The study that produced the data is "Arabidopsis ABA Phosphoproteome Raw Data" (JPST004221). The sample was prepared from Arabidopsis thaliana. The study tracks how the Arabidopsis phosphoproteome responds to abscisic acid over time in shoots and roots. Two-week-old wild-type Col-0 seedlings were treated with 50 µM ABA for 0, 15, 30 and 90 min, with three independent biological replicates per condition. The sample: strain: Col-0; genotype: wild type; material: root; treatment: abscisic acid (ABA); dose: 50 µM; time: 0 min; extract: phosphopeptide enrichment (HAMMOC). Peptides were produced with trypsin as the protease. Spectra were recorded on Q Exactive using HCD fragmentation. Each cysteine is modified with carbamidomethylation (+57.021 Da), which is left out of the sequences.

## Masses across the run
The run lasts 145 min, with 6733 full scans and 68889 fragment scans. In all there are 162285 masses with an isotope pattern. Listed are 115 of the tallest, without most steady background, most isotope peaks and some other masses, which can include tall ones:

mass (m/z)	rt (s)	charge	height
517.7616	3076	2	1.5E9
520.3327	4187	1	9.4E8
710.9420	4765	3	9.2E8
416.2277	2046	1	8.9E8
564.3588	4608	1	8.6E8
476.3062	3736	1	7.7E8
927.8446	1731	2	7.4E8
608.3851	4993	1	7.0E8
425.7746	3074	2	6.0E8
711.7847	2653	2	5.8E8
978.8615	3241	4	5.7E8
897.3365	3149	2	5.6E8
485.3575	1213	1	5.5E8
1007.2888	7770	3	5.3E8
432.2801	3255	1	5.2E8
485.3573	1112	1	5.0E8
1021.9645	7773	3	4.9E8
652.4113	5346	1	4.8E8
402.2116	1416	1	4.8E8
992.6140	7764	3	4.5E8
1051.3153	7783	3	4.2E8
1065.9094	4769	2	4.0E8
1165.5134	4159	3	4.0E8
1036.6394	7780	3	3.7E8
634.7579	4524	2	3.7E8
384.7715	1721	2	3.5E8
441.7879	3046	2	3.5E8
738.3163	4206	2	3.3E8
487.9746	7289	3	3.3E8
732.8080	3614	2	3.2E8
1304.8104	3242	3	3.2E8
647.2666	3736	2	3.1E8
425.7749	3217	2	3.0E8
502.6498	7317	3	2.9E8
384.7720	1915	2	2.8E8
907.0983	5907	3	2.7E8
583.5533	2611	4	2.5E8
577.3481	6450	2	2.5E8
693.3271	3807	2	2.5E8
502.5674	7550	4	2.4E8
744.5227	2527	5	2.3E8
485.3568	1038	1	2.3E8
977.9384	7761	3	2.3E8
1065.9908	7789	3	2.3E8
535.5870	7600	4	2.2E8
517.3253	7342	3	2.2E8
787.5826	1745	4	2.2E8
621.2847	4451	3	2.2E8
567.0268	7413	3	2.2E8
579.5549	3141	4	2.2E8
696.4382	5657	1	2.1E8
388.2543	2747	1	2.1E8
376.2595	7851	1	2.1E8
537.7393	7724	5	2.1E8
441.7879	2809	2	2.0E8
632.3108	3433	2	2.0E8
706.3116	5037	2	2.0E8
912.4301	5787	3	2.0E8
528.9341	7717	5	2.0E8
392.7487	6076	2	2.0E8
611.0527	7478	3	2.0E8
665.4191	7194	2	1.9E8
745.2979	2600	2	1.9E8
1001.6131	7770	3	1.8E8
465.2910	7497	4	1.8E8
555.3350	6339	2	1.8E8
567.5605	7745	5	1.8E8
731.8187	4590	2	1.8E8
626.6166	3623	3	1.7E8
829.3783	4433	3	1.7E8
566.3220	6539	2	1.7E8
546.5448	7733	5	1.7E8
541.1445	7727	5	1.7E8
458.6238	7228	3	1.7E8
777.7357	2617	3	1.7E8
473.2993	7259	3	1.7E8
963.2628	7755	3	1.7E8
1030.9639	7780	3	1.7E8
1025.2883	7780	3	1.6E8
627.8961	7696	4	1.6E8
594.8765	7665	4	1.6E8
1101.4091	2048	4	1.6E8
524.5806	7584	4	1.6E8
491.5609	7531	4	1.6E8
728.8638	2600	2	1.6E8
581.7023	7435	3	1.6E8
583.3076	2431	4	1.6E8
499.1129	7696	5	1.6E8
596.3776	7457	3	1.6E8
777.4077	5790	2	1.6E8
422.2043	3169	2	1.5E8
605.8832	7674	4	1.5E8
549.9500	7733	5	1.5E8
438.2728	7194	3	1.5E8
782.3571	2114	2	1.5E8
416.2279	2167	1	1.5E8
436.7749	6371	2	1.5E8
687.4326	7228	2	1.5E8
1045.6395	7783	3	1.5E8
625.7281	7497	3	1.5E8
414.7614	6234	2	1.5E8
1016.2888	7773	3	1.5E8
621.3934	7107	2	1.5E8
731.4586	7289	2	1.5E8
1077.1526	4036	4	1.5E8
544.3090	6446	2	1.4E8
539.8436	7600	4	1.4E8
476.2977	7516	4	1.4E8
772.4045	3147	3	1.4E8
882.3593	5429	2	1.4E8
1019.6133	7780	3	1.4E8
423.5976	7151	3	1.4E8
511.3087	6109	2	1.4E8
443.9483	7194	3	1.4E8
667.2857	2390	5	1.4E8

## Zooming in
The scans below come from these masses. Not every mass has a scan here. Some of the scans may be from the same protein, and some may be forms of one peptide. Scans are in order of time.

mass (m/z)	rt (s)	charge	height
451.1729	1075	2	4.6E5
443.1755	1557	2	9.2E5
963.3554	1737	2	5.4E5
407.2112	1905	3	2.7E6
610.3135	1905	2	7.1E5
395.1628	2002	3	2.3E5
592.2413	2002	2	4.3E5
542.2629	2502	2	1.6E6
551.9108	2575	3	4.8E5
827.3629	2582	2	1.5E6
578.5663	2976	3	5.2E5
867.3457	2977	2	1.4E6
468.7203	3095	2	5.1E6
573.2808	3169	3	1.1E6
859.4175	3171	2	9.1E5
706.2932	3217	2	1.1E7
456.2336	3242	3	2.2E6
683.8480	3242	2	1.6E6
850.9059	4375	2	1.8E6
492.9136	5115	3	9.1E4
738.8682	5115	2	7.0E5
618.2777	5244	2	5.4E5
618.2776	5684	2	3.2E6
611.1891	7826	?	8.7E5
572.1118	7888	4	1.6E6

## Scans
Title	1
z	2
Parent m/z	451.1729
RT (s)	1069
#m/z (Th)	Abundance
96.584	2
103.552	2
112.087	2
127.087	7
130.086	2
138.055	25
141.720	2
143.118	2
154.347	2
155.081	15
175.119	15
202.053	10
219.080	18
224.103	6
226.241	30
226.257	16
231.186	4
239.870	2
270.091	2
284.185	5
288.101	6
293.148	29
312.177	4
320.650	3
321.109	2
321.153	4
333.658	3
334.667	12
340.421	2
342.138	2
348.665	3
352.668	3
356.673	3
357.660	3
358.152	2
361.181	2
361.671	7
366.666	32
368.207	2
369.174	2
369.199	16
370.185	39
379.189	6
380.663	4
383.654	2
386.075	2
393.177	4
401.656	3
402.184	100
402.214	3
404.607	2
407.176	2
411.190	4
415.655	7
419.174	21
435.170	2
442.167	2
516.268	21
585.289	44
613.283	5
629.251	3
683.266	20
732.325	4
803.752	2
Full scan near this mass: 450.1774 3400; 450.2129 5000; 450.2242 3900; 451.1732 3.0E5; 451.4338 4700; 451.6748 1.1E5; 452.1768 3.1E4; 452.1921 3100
Assignments: 175.119 y1; 312.177 y2; 369.199 y3; 516.268 y4; 683.266 y5; 342.138 y5^2; 415.655 y6^2; 219.080 b2; 386.075 b3; 585.289 y5-H3PO4; 293.148 y5-H3PO4^2; 732.325 y6-H3PO4; 366.666 y6-H3PO4^2; 383.654 y6-CH4SO^2; 155.081 b2-CH4SO; 288.101 b3-H3PO4; 435.170 b4-H3PO4; 629.251 b6-H3PO4; 402.184 precursor-H3PO4^2; 419.174 precursor-CH4SO^2; 442.167 precursor-H2O^2; 112.087 R-NH3 immonium
Best hit: AM[Oxidation]S[Phospho]FGHR
Probability: 99%

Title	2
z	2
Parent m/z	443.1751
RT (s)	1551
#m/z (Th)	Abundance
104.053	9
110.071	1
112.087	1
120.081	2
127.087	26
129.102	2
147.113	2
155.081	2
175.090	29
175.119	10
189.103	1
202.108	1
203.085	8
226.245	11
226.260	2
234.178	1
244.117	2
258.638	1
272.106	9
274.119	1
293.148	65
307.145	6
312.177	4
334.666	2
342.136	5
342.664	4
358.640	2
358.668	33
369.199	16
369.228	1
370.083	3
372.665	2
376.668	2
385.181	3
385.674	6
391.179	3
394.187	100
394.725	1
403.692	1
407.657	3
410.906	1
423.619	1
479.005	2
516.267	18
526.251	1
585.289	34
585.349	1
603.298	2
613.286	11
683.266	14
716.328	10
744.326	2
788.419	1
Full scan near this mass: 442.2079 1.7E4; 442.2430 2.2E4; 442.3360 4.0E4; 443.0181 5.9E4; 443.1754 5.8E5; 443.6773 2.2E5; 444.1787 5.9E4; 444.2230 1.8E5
Compared with scan 1, this peptide measures about 16.00 Da lighter. Shared peaks include scan 1's y1, y2, y3, y4, y5 and y5^2. Moved by the same mass, divided by the ion's charge: that scan's b2 to 203.085, b3 to 370.083, y6^2 to 407.657.
Assignments: 175.119 y1; 312.177 y2; 369.199 y3; 516.267 y4; 258.638 y4^2; 683.266 y5; 342.136 y5^2; 407.657 y6^2; 203.085 b2; 370.083 b3; 585.289 y5-H3PO4; 293.148 y5-H3PO4^2; 716.328 y6-H3PO4; 358.668 y6-H3PO4^2; 272.106 b3-H3PO4; 175.090 a2; 394.187 precursor-H3PO4^2; 104.053 M immonium; 110.071 H immonium; 112.087 R-NH3 immonium; 120.081 F immonium
Best hit: AMS[Phospho]FGHR
Probability: 85%
Other possibilities: AMS[Phospho]FHGR, 15%
More than one peptide fits the precursor and some of the fragments.

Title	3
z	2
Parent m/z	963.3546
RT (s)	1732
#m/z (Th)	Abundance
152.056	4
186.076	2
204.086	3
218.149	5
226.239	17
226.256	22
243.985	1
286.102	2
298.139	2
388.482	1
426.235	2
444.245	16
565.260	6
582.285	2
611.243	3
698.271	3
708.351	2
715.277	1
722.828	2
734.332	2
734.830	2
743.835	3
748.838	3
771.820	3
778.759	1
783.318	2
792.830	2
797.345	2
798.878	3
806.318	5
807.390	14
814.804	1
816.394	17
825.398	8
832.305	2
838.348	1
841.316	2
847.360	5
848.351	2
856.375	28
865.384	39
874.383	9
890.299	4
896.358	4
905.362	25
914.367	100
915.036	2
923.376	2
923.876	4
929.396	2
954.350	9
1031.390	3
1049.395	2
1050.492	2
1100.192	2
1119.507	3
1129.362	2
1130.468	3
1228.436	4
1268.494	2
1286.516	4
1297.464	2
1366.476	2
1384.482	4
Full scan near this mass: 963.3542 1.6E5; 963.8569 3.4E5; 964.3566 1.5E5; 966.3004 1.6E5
Assignments: 218.149 y2; 444.245 y4; 611.243 y5; 698.271 y6; 797.345 y7; 715.277 y12^2; 771.820 y13^2; 1129.362 b9; 1228.436 b10; 890.299 b15^2; 426.235 y4-H2O; 722.828 y13-H3PO4^2; 286.102 b3-H3PO4; 1031.390 b9-H3PO4; 1130.468 b10-H3PO4; 1297.464 b11-H2O; 1384.482 b12-H3PO4; 841.316 b15-H3PO4^2; 914.367 precursor-H3PO4^2; 954.350 precursor-H2O^2; 298.139 int(PEA)
Best hit: SES[Phospho]LGHRS[Phospho]DVSS[Phospho]PEAK
Probability: 80%
Other possibilities: S[Phospho]ESLGHRS[Phospho]DVSS[Phospho]PEAK, 15%
These differ only in where the modification sits.

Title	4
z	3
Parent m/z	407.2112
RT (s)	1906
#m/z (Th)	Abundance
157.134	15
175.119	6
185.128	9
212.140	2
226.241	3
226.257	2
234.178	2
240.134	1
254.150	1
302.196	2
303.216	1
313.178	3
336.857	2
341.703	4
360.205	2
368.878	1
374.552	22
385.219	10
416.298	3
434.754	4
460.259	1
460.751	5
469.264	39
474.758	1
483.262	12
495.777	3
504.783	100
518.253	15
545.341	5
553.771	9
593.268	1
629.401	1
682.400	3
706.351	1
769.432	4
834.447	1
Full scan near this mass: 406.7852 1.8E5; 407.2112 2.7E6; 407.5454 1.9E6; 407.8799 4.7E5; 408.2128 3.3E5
Assignments: 175.119 y1; 303.216 y2; 416.298 y3; 545.341 y4; 682.400 y5; 341.703 y5^2; 769.432 y6; 385.219 y6^2; 434.754 y7^2; 518.253 y8^2; 553.771 y9^2; 185.128 b2; 469.264 y8-H3PO4^2; 504.783 y9-H3PO4^2; 254.150 b3-H3PO4; 706.351 b7-H3PO4; 157.134 a2; 374.552 precursor-H3PO4^3
Best hit: LAS[Phospho]VSHELKR
Probability: 99%

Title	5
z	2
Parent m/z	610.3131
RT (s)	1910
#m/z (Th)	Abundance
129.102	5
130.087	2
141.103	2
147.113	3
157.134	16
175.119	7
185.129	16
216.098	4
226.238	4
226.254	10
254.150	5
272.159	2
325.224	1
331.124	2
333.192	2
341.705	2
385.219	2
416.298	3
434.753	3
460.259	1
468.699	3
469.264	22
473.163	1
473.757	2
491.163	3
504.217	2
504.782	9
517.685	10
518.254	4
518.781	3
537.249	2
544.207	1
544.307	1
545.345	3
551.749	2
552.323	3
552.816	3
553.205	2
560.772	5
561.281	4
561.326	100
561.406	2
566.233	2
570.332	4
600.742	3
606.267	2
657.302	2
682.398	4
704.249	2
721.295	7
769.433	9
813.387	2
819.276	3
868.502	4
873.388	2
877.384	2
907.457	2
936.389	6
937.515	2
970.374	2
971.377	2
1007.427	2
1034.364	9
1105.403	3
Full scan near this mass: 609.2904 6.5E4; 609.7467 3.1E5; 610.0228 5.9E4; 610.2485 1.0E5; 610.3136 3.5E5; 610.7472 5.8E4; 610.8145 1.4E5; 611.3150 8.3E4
The same neutral mass as scan 4, in a different charge state and at about the same time. The peaks in common include that scan's y3, y4, y5, y5^2, y6, y6^2, y7^2 and y8^2.
Assignments: 175.119 y1; 416.298 y3; 545.345 y4; 682.398 y5; 341.705 y5^2; 769.433 y6; 385.219 y6^2; 868.502 y7; 434.753 y7^2; 518.254 y8^2; 185.129 b2; 333.192 y5-NH3^2; 937.515 y8-H3PO4; 469.264 y8-H3PO4^2; 504.782 y9-H3PO4^2; 254.150 b3-H3PO4; 157.134 a2; 561.326 precursor-H3PO4^2; 491.163 int(S[Phospho]VSH)
Best hit: LAS[Phospho]VSHELKR
Probability: 99%

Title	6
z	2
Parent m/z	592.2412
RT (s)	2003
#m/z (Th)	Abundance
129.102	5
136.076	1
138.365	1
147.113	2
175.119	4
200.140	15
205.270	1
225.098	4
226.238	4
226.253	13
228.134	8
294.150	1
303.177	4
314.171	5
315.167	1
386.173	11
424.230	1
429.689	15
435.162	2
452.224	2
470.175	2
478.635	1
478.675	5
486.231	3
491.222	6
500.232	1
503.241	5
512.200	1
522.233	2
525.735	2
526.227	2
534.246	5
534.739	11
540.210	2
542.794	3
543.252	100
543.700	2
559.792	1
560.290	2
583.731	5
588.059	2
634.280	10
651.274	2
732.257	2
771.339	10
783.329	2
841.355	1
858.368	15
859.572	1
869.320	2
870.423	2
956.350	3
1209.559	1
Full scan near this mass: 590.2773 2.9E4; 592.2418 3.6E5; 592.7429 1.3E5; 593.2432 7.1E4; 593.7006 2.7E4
Assignments: 175.119 y1; 303.177 y2; 470.175 y3; 732.257 y5; 869.320 y6; 435.162 y6^2; 956.350 y7; 478.675 y7^2; 228.134 b2; 315.167 b3; 452.224 b4; 503.241 y4-H3PO4; 634.280 y5-H3PO4; 771.339 y6-H3PO4; 386.173 y6-H3PO4^2; 858.368 y7-H3PO4; 429.689 y7-H3PO4^2; 486.231 y8-H3PO4^2; 783.329 b7-H3PO4; 200.140 a2; 424.230 a4; 543.252 precursor-H3PO4^2; 583.731 precursor-NH3^2; 225.098 int(SH)
Best hit: NLSHMMS[Phospho]QR
Probability: 99%

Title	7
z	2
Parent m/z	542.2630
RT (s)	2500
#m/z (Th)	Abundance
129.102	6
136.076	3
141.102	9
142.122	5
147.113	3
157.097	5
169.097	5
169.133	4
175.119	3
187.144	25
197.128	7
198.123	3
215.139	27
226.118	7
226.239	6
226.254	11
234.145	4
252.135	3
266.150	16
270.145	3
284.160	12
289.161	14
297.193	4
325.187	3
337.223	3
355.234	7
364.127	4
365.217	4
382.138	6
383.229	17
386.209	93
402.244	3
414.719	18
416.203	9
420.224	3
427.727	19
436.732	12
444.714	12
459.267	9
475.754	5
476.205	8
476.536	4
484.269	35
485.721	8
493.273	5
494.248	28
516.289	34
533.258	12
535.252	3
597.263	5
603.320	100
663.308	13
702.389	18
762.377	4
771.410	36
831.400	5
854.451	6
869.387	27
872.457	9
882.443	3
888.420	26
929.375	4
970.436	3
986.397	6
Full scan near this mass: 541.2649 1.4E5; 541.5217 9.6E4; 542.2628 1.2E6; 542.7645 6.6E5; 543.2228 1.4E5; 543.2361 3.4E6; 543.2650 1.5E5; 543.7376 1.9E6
Assignments: 175.119 y1; 289.161 y3; 402.244 y4; 459.267 y5; 516.289 y6; 603.320 y7; 702.389 y8; 869.387 y9; 970.436 y10; 485.721 y10^2; 215.139 b2; 382.138 b3; 771.410 y9-H3PO4; 386.209 y9-H3PO4^2; 872.457 y10-H3PO4; 436.732 y10-H3PO4^2; 197.128 b2-H2O; 284.160 b3-H3PO4; 364.127 b3-H2O; 383.229 b4-H3PO4; 187.144 a2; 493.273 precursor-H3PO4^2; 533.258 precursor-H2O^2
Best hit: LTS[Phospho]VSGGIGGR
Probability: 99%

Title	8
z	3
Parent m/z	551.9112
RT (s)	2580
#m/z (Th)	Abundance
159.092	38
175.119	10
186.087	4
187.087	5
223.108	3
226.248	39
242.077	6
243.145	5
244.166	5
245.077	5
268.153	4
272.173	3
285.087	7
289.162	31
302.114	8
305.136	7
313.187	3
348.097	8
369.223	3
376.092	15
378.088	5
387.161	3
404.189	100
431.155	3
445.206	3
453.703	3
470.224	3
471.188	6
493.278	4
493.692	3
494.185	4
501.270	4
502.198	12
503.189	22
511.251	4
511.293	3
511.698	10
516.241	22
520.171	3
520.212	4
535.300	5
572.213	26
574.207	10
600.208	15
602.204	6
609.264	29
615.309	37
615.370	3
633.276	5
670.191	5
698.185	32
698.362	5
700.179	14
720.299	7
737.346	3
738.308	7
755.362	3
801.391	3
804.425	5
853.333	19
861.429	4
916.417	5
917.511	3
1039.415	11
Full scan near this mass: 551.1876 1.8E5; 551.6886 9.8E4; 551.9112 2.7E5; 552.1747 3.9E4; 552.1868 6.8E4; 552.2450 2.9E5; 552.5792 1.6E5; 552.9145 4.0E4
Assignments: 244.166 y2; 609.264 y5; 305.136 y5^2; 738.308 y6; 853.333 y7; 1039.415 y8; 520.212 y8^2; 243.145 b2; 445.206 b4; 223.108 b4^2; 516.241 b5; 615.309 b6; 801.391 b7; 916.417 b8; 313.187 y3-H3PO4; 511.293 y5-H3PO4; 720.299 y6-H2O; 755.362 y7-H3PO4; 511.698 y8-NH3^2; 431.155 int(WDE); 159.092 W immonium
Best hit: NKSDAVWDEPTS[Phospho]PK
Probability: 90%
Other possibilities: NKSDAVWDEPT[Phospho]SPK, 10%
These differ only in where the modification sits.

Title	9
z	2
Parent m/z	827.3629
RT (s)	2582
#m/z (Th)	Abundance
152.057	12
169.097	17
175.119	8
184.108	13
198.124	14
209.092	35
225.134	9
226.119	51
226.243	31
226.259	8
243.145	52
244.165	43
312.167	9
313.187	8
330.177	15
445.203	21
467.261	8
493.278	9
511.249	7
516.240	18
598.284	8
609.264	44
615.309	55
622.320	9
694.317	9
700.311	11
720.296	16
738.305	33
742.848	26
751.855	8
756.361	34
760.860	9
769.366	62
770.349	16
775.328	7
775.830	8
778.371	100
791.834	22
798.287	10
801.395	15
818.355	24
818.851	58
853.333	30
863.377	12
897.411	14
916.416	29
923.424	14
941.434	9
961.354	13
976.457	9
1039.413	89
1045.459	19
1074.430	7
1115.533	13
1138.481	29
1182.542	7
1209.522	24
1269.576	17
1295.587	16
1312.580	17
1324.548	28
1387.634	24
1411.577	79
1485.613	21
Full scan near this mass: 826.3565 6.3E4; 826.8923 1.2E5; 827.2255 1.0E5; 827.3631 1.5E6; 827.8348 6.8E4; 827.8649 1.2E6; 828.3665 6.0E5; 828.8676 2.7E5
The same neutral mass as scan 8, in a different charge state and at about the same time. Shared peaks include scan 8's b6, b7, b8, y2, y5, y6, y7 and y8.
Assignments: 244.165 y2; 609.264 y5; 738.305 y6; 853.333 y7; 1039.413 y8; 1138.481 y9; 1209.522 y10; 1324.548 y11; 1411.577 y12; 243.145 b2; 330.177 b3; 445.203 b4; 516.240 b5; 615.309 b6; 801.395 b7; 916.416 b8; 1045.459 b9; 313.187 y3-H3PO4; 720.296 y6-H2O; 941.434 y8-H3PO4; 225.134 b2-H2O; 226.119 b2-NH3; 312.167 b3-H2O; 598.284 b6-NH3; 1312.580 b12-H3PO4; 778.371 precursor-H3PO4^2; 818.355 precursor-H2O^2; 818.851 precursor-NH3^2
Best hit: NKSDAVWDEPTS[Phospho]PK
Probability: 98%

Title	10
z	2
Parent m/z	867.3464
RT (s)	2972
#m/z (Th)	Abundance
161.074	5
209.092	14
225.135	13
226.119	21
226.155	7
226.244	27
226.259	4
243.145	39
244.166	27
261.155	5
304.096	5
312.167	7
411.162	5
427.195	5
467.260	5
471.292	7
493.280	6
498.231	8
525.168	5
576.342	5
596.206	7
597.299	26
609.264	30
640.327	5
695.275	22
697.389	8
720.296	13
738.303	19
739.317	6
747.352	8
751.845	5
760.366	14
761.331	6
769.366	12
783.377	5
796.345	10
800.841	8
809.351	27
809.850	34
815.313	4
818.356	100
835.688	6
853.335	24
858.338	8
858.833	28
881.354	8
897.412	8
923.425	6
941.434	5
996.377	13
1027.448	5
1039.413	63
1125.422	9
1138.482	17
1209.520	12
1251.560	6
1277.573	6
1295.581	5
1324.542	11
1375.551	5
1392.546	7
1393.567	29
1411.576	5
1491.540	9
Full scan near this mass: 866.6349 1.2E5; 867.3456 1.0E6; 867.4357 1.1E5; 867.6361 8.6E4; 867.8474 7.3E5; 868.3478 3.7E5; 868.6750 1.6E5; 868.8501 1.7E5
Relative to scan 8, the neutral mass is about 79.97 Da heavier. The peaks in common include scan 8's b2, y2, y5, y6, y7 and y8. Moved by the same mass: that scan's b4 to 525.168, b5 to 596.206, b6 to 695.275, b7 to 881.354, b8 to 996.377.
Assignments: 244.166 y2; 411.162 y3; 609.264 y5; 738.303 y6; 853.335 y7; 1039.413 y8; 1138.482 y9; 1209.520 y10; 1324.542 y11; 1491.540 y12; 243.145 b2; 525.168 b4; 596.206 b5; 695.275 b6; 881.354 b7; 996.377 b8; 1125.422 b9; 226.155 y2-H2O; 640.327 y6-H3PO4; 720.296 y6-H2O; 941.434 y8-H3PO4; 1393.567 y12-H3PO4; 761.331 y13-H3PO4^2; 225.135 b2-H2O; 226.119 b2-NH3; 312.167 b3-H3PO4; 427.195 b4-H3PO4; 498.231 b5-H3PO4; 597.299 b6-H3PO4; 783.377 b7-H3PO4; 1027.448 b9-H3PO4; 1392.546 b12-H3PO4; 818.356 precursor-H3PO4^2; 858.338 precursor-H2O^2; 858.833 precursor-NH3^2
Best hit: NKS[Phospho]DAVWDEPTS[Phospho]PK
Probability: 98%

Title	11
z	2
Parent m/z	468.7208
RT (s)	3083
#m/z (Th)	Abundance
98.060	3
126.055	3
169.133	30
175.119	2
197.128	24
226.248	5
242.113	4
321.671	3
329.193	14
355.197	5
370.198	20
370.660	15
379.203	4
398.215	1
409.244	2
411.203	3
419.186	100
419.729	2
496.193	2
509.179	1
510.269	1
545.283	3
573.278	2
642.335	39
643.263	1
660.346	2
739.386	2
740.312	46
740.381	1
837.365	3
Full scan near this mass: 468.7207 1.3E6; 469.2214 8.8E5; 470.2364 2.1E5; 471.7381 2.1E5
Assignments: 175.119 y1; 329.193 y3; 496.193 y4; 643.263 y5; 740.312 y6; 370.660 y6^2; 837.365 y7; 419.186 y7^2; 197.128 b2; 398.215 y4-H3PO4; 545.283 y5-H3PO4; 642.335 y6-H3PO4; 321.671 y6-H3PO4^2; 739.386 y7-H3PO4; 370.198 y7-H3PO4^2; 510.269 b5-H3PO4; 169.133 a2; 419.729 precursor-H3PO4^2; 509.179 int(PPFS[Phospho])
Best hit: VPPFS[Phospho]PGR
Probability: 99%

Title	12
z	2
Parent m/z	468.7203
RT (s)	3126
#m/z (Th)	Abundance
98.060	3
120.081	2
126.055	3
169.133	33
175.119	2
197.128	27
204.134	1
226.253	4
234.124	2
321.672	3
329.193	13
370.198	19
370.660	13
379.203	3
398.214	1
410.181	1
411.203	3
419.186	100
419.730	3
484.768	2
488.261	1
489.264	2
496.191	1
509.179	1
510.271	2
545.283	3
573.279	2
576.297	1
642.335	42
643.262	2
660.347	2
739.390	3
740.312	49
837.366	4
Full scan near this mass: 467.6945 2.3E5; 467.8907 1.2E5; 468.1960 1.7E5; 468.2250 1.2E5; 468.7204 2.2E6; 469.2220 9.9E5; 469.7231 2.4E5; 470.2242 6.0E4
The same precursor as scan 11. The peaks in common include that scan's y1, y3, y4, y5, y6, y6^2, y7 and y7^2.
Assignments: 175.119 y1; 329.193 y3; 496.191 y4; 643.262 y5; 740.312 y6; 370.660 y6^2; 837.366 y7; 419.186 y7^2; 197.128 b2; 398.214 y4-H3PO4; 545.283 y5-H3PO4; 642.335 y6-H3PO4; 321.672 y6-H3PO4^2; 739.390 y7-H3PO4; 370.198 y7-H3PO4^2; 410.181 y7-H2O^2; 510.271 b5-H3PO4; 169.133 a2; 419.730 precursor-H3PO4^2; 509.179 int(PPFS[Phospho]); 120.081 F immonium
Best hit: VPPFS[Phospho]PGR
Probability: 99%

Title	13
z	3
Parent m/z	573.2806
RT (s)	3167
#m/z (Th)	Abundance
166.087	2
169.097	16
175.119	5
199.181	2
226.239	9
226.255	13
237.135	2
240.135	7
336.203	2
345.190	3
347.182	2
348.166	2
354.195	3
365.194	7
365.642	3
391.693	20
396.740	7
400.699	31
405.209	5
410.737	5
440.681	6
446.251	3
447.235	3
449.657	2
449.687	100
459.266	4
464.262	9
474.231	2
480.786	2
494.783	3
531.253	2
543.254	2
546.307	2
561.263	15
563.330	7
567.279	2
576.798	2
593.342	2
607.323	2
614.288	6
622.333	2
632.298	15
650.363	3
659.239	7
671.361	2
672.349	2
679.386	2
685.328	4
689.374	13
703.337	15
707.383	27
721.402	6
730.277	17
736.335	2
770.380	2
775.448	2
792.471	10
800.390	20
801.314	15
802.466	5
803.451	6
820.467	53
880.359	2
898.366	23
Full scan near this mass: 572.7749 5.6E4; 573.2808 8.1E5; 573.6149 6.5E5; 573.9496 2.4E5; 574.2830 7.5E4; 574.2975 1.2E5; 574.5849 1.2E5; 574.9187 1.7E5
Assignments: 175.119 y1; 405.209 y3; 659.239 y5; 730.277 y6; 365.642 y6^2; 801.314 y7; 898.366 y8; 449.687 y8^2; 365.194 b3; 464.262 b4; 563.330 b5; 650.363 b6; 707.383 b7; 354.195 b7^2; 820.467 b8; 410.737 b8^2; 459.266 b9^2; 494.783 b10^2; 474.231 y4-H3PO4; 561.263 y5-H3PO4; 632.298 y6-H3PO4; 703.337 y7-H3PO4; 800.390 y8-H3PO4; 880.359 y8-H2O; 400.699 y8-H3PO4^2; 440.681 y8-H2O^2; 347.182 b3-H2O; 348.166 b3-NH3; 446.251 b4-H2O; 447.235 b4-NH3; 546.307 b5-NH3; 689.374 b7-H2O; 345.190 b7-H2O^2; 679.386 a7; 792.471 a8; 567.279 precursor-H2O^3; 169.097 int(PA); 237.135 int(VH); 240.135 int(PAA); 336.203 int(VHV)
Best hit: QVHVVSGLPAASS[Phospho]TER
Probability: 85%
Other possibilities: QVHVVSGLPAAS[Phospho]STER, 15%
These differ only in where the modification sits.

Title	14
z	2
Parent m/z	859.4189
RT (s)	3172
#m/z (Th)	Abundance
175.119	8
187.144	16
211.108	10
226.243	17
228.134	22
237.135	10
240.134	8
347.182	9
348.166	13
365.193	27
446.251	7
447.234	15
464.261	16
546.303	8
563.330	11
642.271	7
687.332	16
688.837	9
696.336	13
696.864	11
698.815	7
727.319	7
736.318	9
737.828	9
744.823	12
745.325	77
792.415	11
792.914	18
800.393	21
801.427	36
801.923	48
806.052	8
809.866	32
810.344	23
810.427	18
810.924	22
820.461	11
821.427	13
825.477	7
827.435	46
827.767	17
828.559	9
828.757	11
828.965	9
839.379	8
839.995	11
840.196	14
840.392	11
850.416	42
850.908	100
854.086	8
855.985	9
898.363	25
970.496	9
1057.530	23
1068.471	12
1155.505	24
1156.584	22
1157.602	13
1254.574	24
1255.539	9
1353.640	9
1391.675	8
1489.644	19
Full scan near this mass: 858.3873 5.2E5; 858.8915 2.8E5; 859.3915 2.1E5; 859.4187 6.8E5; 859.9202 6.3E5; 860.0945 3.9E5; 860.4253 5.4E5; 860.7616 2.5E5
Assignments: 175.119 y1; 898.363 y8; 1068.471 y10; 1155.505 y11; 1254.574 y12; 1353.640 y13; 228.134 b2; 365.193 b3; 464.261 b4; 563.330 b5; 820.461 b8; 800.393 y8-H3PO4; 970.496 y10-H3PO4; 1057.530 y11-H3PO4; 696.864 y14-H3PO4^2; 211.108 b2-NH3; 347.182 b3-H2O; 348.166 b3-NH3; 446.251 b4-H2O; 447.234 b4-NH3; 546.303 b5-NH3; 810.427 precursor-H3PO4^2; 850.416 precursor-H2O^2; 850.908 precursor-NH3^2; 237.135 int(VH); 240.134 int(PAA); 810.924 precursor-H3PO4^2 iso1
Best hit: QVHVVSGLPAASS[Phospho]TER
Probability: 40%
Other possibilities: QVHVVSGLPAAS[Phospho]STER, 30%; QVHVVSGLPAASST[Phospho]ER, 20%
These differ only in where the modification sits.

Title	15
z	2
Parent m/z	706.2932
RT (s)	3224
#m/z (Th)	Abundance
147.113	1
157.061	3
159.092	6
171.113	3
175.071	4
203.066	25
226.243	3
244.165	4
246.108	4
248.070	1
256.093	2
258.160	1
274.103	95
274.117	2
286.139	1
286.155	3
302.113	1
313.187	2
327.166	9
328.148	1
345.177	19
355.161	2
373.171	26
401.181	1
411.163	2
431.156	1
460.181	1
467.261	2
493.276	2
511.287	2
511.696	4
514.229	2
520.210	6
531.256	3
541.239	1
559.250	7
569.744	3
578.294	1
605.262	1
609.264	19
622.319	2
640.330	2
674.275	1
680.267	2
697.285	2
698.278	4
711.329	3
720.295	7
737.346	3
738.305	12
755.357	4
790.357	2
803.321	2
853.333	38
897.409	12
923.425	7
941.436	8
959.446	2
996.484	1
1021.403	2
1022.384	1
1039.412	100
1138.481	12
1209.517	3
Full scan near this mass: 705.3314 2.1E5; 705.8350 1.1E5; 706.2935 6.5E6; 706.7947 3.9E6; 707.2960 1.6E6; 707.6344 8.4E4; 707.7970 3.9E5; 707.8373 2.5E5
Relative to scan 9, the neutral mass is about 242.14 Da lighter. The peaks in common include that scan's y2, y5, y6, y7, y8, y9 and y10. Shifted by that mass: scan 9's b4 to 203.066 (b2 here), b5 to 274.103 (b3 here), b6 to 373.171 (b4 here), b7 to 559.250 (b5 here), b8 to 674.275 (b6 here).
Assignments: 147.113 y1; 244.165 y2; 411.163 y3; 609.264 y5; 738.305 y6; 853.333 y7; 1039.412 y8; 520.210 y8^2; 1138.481 y9; 569.744 y9^2; 1209.517 y10; 605.262 y10^2; 203.066 b2; 274.103 b3; 373.171 b4; 559.250 b5; 674.275 b6; 803.321 b7; 313.187 y3-H3PO4; 511.287 y5-H3PO4; 640.330 y6-H3PO4; 720.295 y6-H2O; 755.357 y7-H3PO4; 941.436 y8-H3PO4; 1021.403 y8-H2O; 1022.384 y8-NH3; 511.696 y8-NH3^2; 256.093 b3-H2O; 355.161 b4-H2O; 541.239 b5-H2O; 175.071 a2; 246.108 a3; 345.177 a4; 531.256 a5; 697.285 precursor-H2O^2; 171.113 int(AV); 258.160 int(VW-CO); 274.117 int(WD-CO); 286.139 int(DAV); 286.155 int(VW); 302.113 int(WD); 328.148 int(EPT); 401.181 int(VWD); 431.156 int(WDE); 159.092 W immonium
Best hit: SDAVWDEPTS[Phospho]PK
Probability: 99%

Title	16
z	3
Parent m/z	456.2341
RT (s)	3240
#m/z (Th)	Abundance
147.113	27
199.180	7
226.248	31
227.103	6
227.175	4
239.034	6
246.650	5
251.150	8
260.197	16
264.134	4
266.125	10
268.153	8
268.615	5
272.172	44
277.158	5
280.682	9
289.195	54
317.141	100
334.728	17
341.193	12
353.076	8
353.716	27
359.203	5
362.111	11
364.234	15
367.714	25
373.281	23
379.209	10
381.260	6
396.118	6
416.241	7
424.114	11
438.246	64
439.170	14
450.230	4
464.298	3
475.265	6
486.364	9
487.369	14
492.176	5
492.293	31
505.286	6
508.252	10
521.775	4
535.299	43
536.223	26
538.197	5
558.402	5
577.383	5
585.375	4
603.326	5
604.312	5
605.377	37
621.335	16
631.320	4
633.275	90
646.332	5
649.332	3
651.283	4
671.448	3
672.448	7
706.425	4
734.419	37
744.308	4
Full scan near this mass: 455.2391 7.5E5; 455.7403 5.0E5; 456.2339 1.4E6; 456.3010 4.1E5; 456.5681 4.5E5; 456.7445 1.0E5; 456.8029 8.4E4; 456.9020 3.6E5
Assignments: 272.172 y2; 439.170 y3; 536.223 y4; 268.615 y4^2; 633.275 y5; 317.141 y5^2; 227.175 b2; 364.234 b3; 492.293 b4; 246.650 b4^2; 605.377 b5; 734.419 b6; 367.714 b6^2; 416.241 b7^2; 341.193 y3-H3PO4; 438.246 y4-H3PO4; 535.299 y5-H3PO4; 268.153 y5-H3PO4^2; 744.308 y6-H2O; 521.775 y9-H3PO4^2; 475.265 b4-NH3; 359.203 b6-NH3^2; 199.180 a2; 464.298 a4; 577.383 a5; 706.425 a6; 450.230 precursor-H2O^3; 227.103 int(EP); 251.150 int(LH); 266.125 int(HQ); 362.111 int(PPS[Phospho]); 379.209 int(LHQ); 508.252 int(HQLE)
Best hit: LLHQLEPPS[Phospho]PR
Probability: 99%

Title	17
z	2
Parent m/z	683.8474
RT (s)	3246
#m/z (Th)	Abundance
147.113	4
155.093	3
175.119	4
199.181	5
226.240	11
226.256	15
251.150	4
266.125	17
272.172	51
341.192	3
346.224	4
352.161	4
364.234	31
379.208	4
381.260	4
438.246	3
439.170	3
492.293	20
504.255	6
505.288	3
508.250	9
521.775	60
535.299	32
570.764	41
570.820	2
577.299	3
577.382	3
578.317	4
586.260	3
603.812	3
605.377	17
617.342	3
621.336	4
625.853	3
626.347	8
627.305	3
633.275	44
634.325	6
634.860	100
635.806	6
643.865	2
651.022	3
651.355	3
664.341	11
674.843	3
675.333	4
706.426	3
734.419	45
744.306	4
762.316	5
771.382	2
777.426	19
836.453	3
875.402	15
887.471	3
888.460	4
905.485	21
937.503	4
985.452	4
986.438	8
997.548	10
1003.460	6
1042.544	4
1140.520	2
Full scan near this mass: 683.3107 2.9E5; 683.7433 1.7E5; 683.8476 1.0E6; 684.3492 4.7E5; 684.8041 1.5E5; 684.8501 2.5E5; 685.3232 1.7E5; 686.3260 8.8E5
The same neutral mass as scan 16, in a different charge state and at about the same time. The peaks in common include scan 16's b3, b4, b5, b6, y2, y3 and y5.
Assignments: 175.119 y1; 272.172 y2; 439.170 y3; 633.275 y5; 762.316 y6; 875.402 y7; 1003.460 y8; 1140.520 y9; 570.764 y9^2; 627.305 y10^2; 364.234 b3; 492.293 b4; 605.377 b5; 734.419 b6; 341.192 y3-H3PO4; 438.246 y4-H3PO4; 535.299 y5-H3PO4; 664.341 y6-H3PO4; 744.306 y6-H2O; 777.426 y7-H3PO4; 905.485 y8-H3PO4; 985.452 y8-H2O; 986.438 y8-NH3; 1042.544 y9-H3PO4; 521.775 y9-H3PO4^2; 578.317 y10-H3PO4^2; 346.224 b3-H2O; 997.548 b9-H3PO4; 199.181 a2; 577.382 a5; 706.426 a6; 634.860 precursor-H3PO4^2; 674.843 precursor-H2O^2; 675.333 precursor-NH3^2; 251.150 int(LH); 266.125 int(HQ); 379.208 int(LHQ); 508.250 int(HQLE)
Best hit: LLHQLEPPS[Phospho]PR
Probability: 99%

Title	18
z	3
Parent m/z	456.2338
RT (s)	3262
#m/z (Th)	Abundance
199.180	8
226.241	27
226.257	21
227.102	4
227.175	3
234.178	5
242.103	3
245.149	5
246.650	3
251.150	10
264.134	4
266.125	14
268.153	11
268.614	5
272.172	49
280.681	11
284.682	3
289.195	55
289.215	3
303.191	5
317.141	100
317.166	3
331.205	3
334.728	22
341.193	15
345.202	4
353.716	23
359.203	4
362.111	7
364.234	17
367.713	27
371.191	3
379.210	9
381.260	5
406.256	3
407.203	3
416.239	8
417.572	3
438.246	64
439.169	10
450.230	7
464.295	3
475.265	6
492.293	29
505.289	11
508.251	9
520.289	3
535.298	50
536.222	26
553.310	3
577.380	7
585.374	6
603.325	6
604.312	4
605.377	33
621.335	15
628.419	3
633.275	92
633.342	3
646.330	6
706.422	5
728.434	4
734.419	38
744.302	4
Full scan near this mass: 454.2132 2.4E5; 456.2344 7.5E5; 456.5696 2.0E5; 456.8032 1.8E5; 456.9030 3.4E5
The same neutral mass as scan 17, at another charge and at about the same time. Shared peaks include that scan's b3, b4, b5, b6, y2, y3 and y5.
Assignments: 272.172 y2; 439.169 y3; 536.222 y4; 268.614 y4^2; 633.275 y5; 317.141 y5^2; 227.175 b2; 364.234 b3; 492.293 b4; 246.650 b4^2; 605.377 b5; 303.191 b5^2; 734.419 b6; 367.713 b6^2; 416.239 b7^2; 341.193 y3-H3PO4; 438.246 y4-H3PO4; 535.298 y5-H3PO4; 268.153 y5-H3PO4^2; 744.302 y6-H2O; 475.265 b4-NH3; 359.203 b6-NH3^2; 199.180 a2; 464.295 a4; 577.380 a5; 706.422 a6; 450.230 precursor-H2O^3; 227.102 int(EP); 251.150 int(LH); 266.125 int(HQ); 362.111 int(PPS[Phospho]); 371.191 int(QLE); 379.210 int(LHQ); 508.251 int(HQLE)
Best hit: LLHQLEPPS[Phospho]PR
Probability: 99%

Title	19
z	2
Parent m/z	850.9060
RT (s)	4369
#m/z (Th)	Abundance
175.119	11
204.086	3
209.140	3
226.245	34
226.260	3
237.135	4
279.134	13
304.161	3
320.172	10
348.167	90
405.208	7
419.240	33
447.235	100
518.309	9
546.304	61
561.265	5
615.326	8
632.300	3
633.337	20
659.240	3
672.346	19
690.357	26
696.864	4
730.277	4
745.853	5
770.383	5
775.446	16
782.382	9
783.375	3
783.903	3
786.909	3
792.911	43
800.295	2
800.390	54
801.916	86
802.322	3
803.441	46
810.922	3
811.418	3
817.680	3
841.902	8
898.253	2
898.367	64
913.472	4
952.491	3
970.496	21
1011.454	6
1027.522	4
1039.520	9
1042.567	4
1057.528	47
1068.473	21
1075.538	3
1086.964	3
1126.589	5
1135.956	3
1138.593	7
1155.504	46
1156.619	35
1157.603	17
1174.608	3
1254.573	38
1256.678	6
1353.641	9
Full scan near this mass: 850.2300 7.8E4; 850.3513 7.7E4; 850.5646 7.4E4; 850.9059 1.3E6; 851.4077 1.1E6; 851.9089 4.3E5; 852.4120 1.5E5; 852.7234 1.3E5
Against scan 13, this peptide measures about 17.02 Da lighter. Recurring here: scan 13's y1, y3, y5, y6 and y8. Moved by the same mass: scan 13's b3 to 348.167, b4 to 447.235, b5 to 546.304, b6 to 633.337, b7 to 690.357.
Assignments: 175.119 y1; 304.161 y2; 405.208 y3; 659.240 y5; 730.277 y6; 898.367 y8; 1011.454 y9; 1068.473 y10; 1155.504 y11; 1254.573 y12; 1353.641 y13; 745.853 y14^2; 348.167 b3; 447.235 b4; 546.304 b5; 633.337 b6; 690.357 b7; 803.441 b8; 1042.567 b11; 561.265 y5-H3PO4; 632.300 y6-H3PO4; 800.390 y8-H3PO4; 913.472 y9-H3PO4; 970.496 y10-H3PO4; 1057.528 y11-H3PO4; 696.864 y14-H3PO4^2; 615.326 b6-H2O; 672.346 b7-H2O; 320.172 a3; 419.240 a4; 518.309 a5; 775.446 a8; 801.916 precursor-H3PO4^2; 841.902 precursor-H2O^2; 209.140 int(VH-CO); 237.135 int(VH)
Best hit: [Gln->pyro-Glu]-QVHVVSGLPAASS[Phospho]TER
Probability: 65%
Other possibilities: [Gln->pyro-Glu]-QVHVVSGLPAAS[Phospho]STER, 30%
These differ only in where the modification sits.

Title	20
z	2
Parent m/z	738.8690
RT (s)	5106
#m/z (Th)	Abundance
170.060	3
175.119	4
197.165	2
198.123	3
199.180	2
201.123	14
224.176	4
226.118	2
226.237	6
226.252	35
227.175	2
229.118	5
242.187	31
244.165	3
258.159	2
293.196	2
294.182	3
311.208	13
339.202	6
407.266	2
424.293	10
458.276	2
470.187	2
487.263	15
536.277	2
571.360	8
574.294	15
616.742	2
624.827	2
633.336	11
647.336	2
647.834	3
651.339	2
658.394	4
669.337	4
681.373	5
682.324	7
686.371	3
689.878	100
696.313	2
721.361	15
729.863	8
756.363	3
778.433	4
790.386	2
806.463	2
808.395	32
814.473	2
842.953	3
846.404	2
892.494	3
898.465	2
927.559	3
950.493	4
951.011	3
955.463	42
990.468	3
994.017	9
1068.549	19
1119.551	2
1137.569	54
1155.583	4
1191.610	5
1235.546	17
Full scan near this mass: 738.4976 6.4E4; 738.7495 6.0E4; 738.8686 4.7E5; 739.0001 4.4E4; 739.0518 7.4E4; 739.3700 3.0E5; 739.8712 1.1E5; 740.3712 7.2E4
Assignments: 175.119 y1; 487.263 y5; 574.294 y6; 721.361 y7; 808.395 y8; 955.463 y9; 1068.549 y10; 1235.546 y11; 682.324 y12^2; 242.187 b2; 669.337 b5; 756.363 b6; 990.468 b8; 790.386 y8-H2O; 1137.569 y11-H3PO4; 633.336 y12-H3PO4^2; 224.176 b2-H2O; 311.208 b3-H3PO4; 424.293 b4-H3PO4; 571.360 b5-H3PO4; 658.394 b6-H3PO4; 892.494 b8-H3PO4; 689.878 precursor-H3PO4^2; 729.863 precursor-H2O^2
Best hit: IKS[Phospho]IFSFSPASGR
Probability: 99%

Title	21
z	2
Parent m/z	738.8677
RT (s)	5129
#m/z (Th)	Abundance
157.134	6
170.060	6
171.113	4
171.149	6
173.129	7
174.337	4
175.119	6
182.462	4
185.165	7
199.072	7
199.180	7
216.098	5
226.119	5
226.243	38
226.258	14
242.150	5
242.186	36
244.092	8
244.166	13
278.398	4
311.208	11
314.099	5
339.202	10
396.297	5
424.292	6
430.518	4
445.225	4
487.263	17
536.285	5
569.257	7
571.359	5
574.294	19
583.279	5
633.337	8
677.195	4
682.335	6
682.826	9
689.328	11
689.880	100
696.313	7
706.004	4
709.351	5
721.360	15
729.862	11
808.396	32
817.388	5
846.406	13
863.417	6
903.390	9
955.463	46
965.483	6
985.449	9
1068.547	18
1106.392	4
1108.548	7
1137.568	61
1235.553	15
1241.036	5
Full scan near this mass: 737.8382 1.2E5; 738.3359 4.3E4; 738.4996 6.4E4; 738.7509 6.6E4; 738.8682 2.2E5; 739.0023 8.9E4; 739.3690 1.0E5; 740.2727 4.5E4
The same precursor as scan 20 and at about the same time. Recurring here: that scan's y1, y5, y6, y7, y8, y9, y10 and y11.
Assignments: 175.119 y1; 487.263 y5; 574.294 y6; 721.360 y7; 808.396 y8; 955.463 y9; 1068.547 y10; 1235.553 y11; 242.186 b2; 1137.568 y11-H3PO4; 633.337 y12-H3PO4^2; 311.208 b3-H3PO4; 424.292 b4-H3PO4; 571.359 b5-H3PO4; 689.880 precursor-H3PO4^2; 729.862 precursor-H2O^2; 216.098 int(ASG)
Best hit: IKS[Phospho]IFSFSPASGR
Probability: 99%

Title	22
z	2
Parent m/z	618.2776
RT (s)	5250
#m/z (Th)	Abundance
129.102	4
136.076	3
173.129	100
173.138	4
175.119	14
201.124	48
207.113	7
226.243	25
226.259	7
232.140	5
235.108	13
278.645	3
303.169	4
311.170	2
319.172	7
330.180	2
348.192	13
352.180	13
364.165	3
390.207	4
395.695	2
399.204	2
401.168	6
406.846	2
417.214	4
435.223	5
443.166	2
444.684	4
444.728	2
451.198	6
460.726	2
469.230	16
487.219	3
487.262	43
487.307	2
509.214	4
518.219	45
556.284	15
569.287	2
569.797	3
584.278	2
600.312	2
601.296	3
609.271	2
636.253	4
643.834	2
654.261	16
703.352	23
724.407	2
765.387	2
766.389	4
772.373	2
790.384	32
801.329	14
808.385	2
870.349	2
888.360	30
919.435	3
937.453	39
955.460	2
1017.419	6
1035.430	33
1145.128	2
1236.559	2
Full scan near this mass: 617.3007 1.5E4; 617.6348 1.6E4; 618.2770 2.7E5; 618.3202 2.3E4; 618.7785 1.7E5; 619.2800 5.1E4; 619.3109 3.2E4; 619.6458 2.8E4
Assignments: 175.119 y1; 232.140 y2; 319.172 y3; 390.207 y4; 487.262 y5; 654.261 y6; 801.329 y7; 401.168 y7^2; 888.360 y8; 444.684 y8^2; 1035.430 y9; 518.219 y9^2; 201.124 b2; 348.192 b3; 435.223 b4; 556.284 y6-H3PO4; 636.253 y6-H2O; 278.645 y6-H3PO4^2; 703.352 y7-H3PO4; 352.180 y7-H3PO4^2; 790.384 y8-H3PO4; 870.349 y8-H2O; 395.695 y8-H3PO4^2; 937.453 y9-H3PO4; 1017.419 y9-H2O; 469.230 y9-H3PO4^2; 509.214 y9-H2O^2; 330.180 b3-H2O; 417.214 b4-H2O; 173.129 a2; 569.287 precursor-H3PO4^2; 609.271 precursor-H2O^2; 207.113 int(FS-CO); 235.108 int(FS)
Best hit: SIFSFS[Phospho]PASGR
Probability: 99%

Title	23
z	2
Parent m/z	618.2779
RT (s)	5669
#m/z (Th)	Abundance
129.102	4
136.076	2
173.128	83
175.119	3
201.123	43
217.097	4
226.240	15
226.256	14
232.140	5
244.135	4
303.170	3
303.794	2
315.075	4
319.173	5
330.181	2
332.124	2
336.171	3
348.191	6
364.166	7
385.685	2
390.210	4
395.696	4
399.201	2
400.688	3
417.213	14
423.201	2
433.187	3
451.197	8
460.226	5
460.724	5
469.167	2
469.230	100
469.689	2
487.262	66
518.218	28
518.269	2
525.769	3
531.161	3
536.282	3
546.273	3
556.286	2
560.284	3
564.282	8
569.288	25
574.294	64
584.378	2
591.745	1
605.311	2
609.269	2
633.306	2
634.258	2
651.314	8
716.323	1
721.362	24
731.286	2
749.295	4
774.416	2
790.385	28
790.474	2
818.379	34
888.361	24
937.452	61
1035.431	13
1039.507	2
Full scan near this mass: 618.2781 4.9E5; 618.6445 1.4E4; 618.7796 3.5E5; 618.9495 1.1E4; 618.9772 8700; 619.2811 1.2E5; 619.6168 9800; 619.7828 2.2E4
Same precursor as scan 22, but 7 min later. A modification may sit on another residue here, which would move the fragments between the two sites. The peaks in common include scan 22's y1, y2, y3, y4, y5, y8, y9 and y9^2.
Assignments: 175.119 y1; 232.140 y2; 319.173 y3; 390.210 y4; 487.262 y5; 244.135 y5^2; 574.294 y6; 721.362 y7; 888.361 y8; 1035.431 y9; 518.218 y9^2; 201.123 b2; 348.191 b3; 749.295 b6; 556.286 y6-H2O; 790.385 y8-H3PO4; 395.696 y8-H3PO4^2; 937.452 y9-H3PO4; 469.230 y9-H3PO4^2; 525.769 y10-H3PO4^2; 330.181 b3-H2O; 417.213 b4-H3PO4; 564.282 b5-H3PO4; 651.314 b6-H3PO4; 731.286 b6-H2O; 173.128 a2; 569.288 precursor-H3PO4^2; 609.269 precursor-H2O^2; 315.075 int(FS[Phospho])
Best hit: SIFS[Phospho]FSPASGR
Probability: 99%

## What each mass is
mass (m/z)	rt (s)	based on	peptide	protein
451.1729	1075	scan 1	AM[Oxidation]S[Phospho]FGHR	At1g76070
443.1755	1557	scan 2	AMS[Phospho]FGHR	At1g76070
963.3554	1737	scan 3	SES[Phospho]LGHRS[Phospho]DVSS[Phospho]PEAK (site uncertain)	KING1
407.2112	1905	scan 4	LAS[Phospho]VSHELKR	RBOHC
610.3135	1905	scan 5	LAS[Phospho]VSHELKR	RBOHC
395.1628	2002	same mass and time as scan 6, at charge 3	NLSHMMS[Phospho]QR	RBOHC
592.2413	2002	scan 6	NLSHMMS[Phospho]QR	RBOHC
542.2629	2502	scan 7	LTS[Phospho]VSGGIGGR	RBOHC
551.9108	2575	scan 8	NKSDAVWDEPTS[Phospho]PK (site uncertain)	At1g76070
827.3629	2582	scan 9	NKSDAVWDEPTS[Phospho]PK	At1g76070
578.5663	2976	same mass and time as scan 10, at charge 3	NKS[Phospho]DAVWDEPTS[Phospho]PK	At1g76070
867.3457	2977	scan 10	NKS[Phospho]DAVWDEPTS[Phospho]PK	At1g76070
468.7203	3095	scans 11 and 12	VPPFS[Phospho]PGR	At1g76070
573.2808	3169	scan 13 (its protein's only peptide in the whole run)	QVHVVSGLPAASS[Phospho]TER (site uncertain)	PYL4 (rests on one peptide)
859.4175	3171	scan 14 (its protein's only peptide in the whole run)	QVHVVSGLPAASS[Phospho]TER (site uncertain)	PYL4 (rests on one peptide)
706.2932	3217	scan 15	SDAVWDEPTS[Phospho]PK	At1g76070
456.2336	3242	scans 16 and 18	LLHQLEPPS[Phospho]PR	KING1
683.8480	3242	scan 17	LLHQLEPPS[Phospho]PR	KING1
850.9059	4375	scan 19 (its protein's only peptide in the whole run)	[Gln->pyro-Glu]-QVHVVSGLPAASS[Phospho]TER (site uncertain)	PYL4 (rests on one peptide)
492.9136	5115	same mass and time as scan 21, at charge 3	IKS[Phospho]IFSFSPASGR	At1g76070
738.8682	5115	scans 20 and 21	IKS[Phospho]IFSFSPASGR	At1g76070
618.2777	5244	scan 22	SIFSFS[Phospho]PASGR	At1g76070
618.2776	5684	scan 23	SIFS[Phospho]FSPASGR	At1g76070
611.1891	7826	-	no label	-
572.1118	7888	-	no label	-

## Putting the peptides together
- Scans 1, 2, 8, 9, 10, 11, 12, 15, 20, 21, 22 and 23: 6 peptides of Uncharacterized protein At1g76070 (At1g76070, Q9SGS5). These scans cover residues 25-39, 74-87 and 137-149 of its 272 residues.
- Scans 3, 16, 17 and 18: 2 peptides of SNF1-related protein kinase regulatory subunit gamma-1 (KING1, Q8LBB2). These scans cover residues 12-27 and 123-133 of its 424 residues.
- Scans 4, 5, 6 and 7: 3 peptides of Respiratory burst oxidase homolog protein C (RBOHC, O81210). These scans cover residues 103-123 and 316-324 of its 905 residues.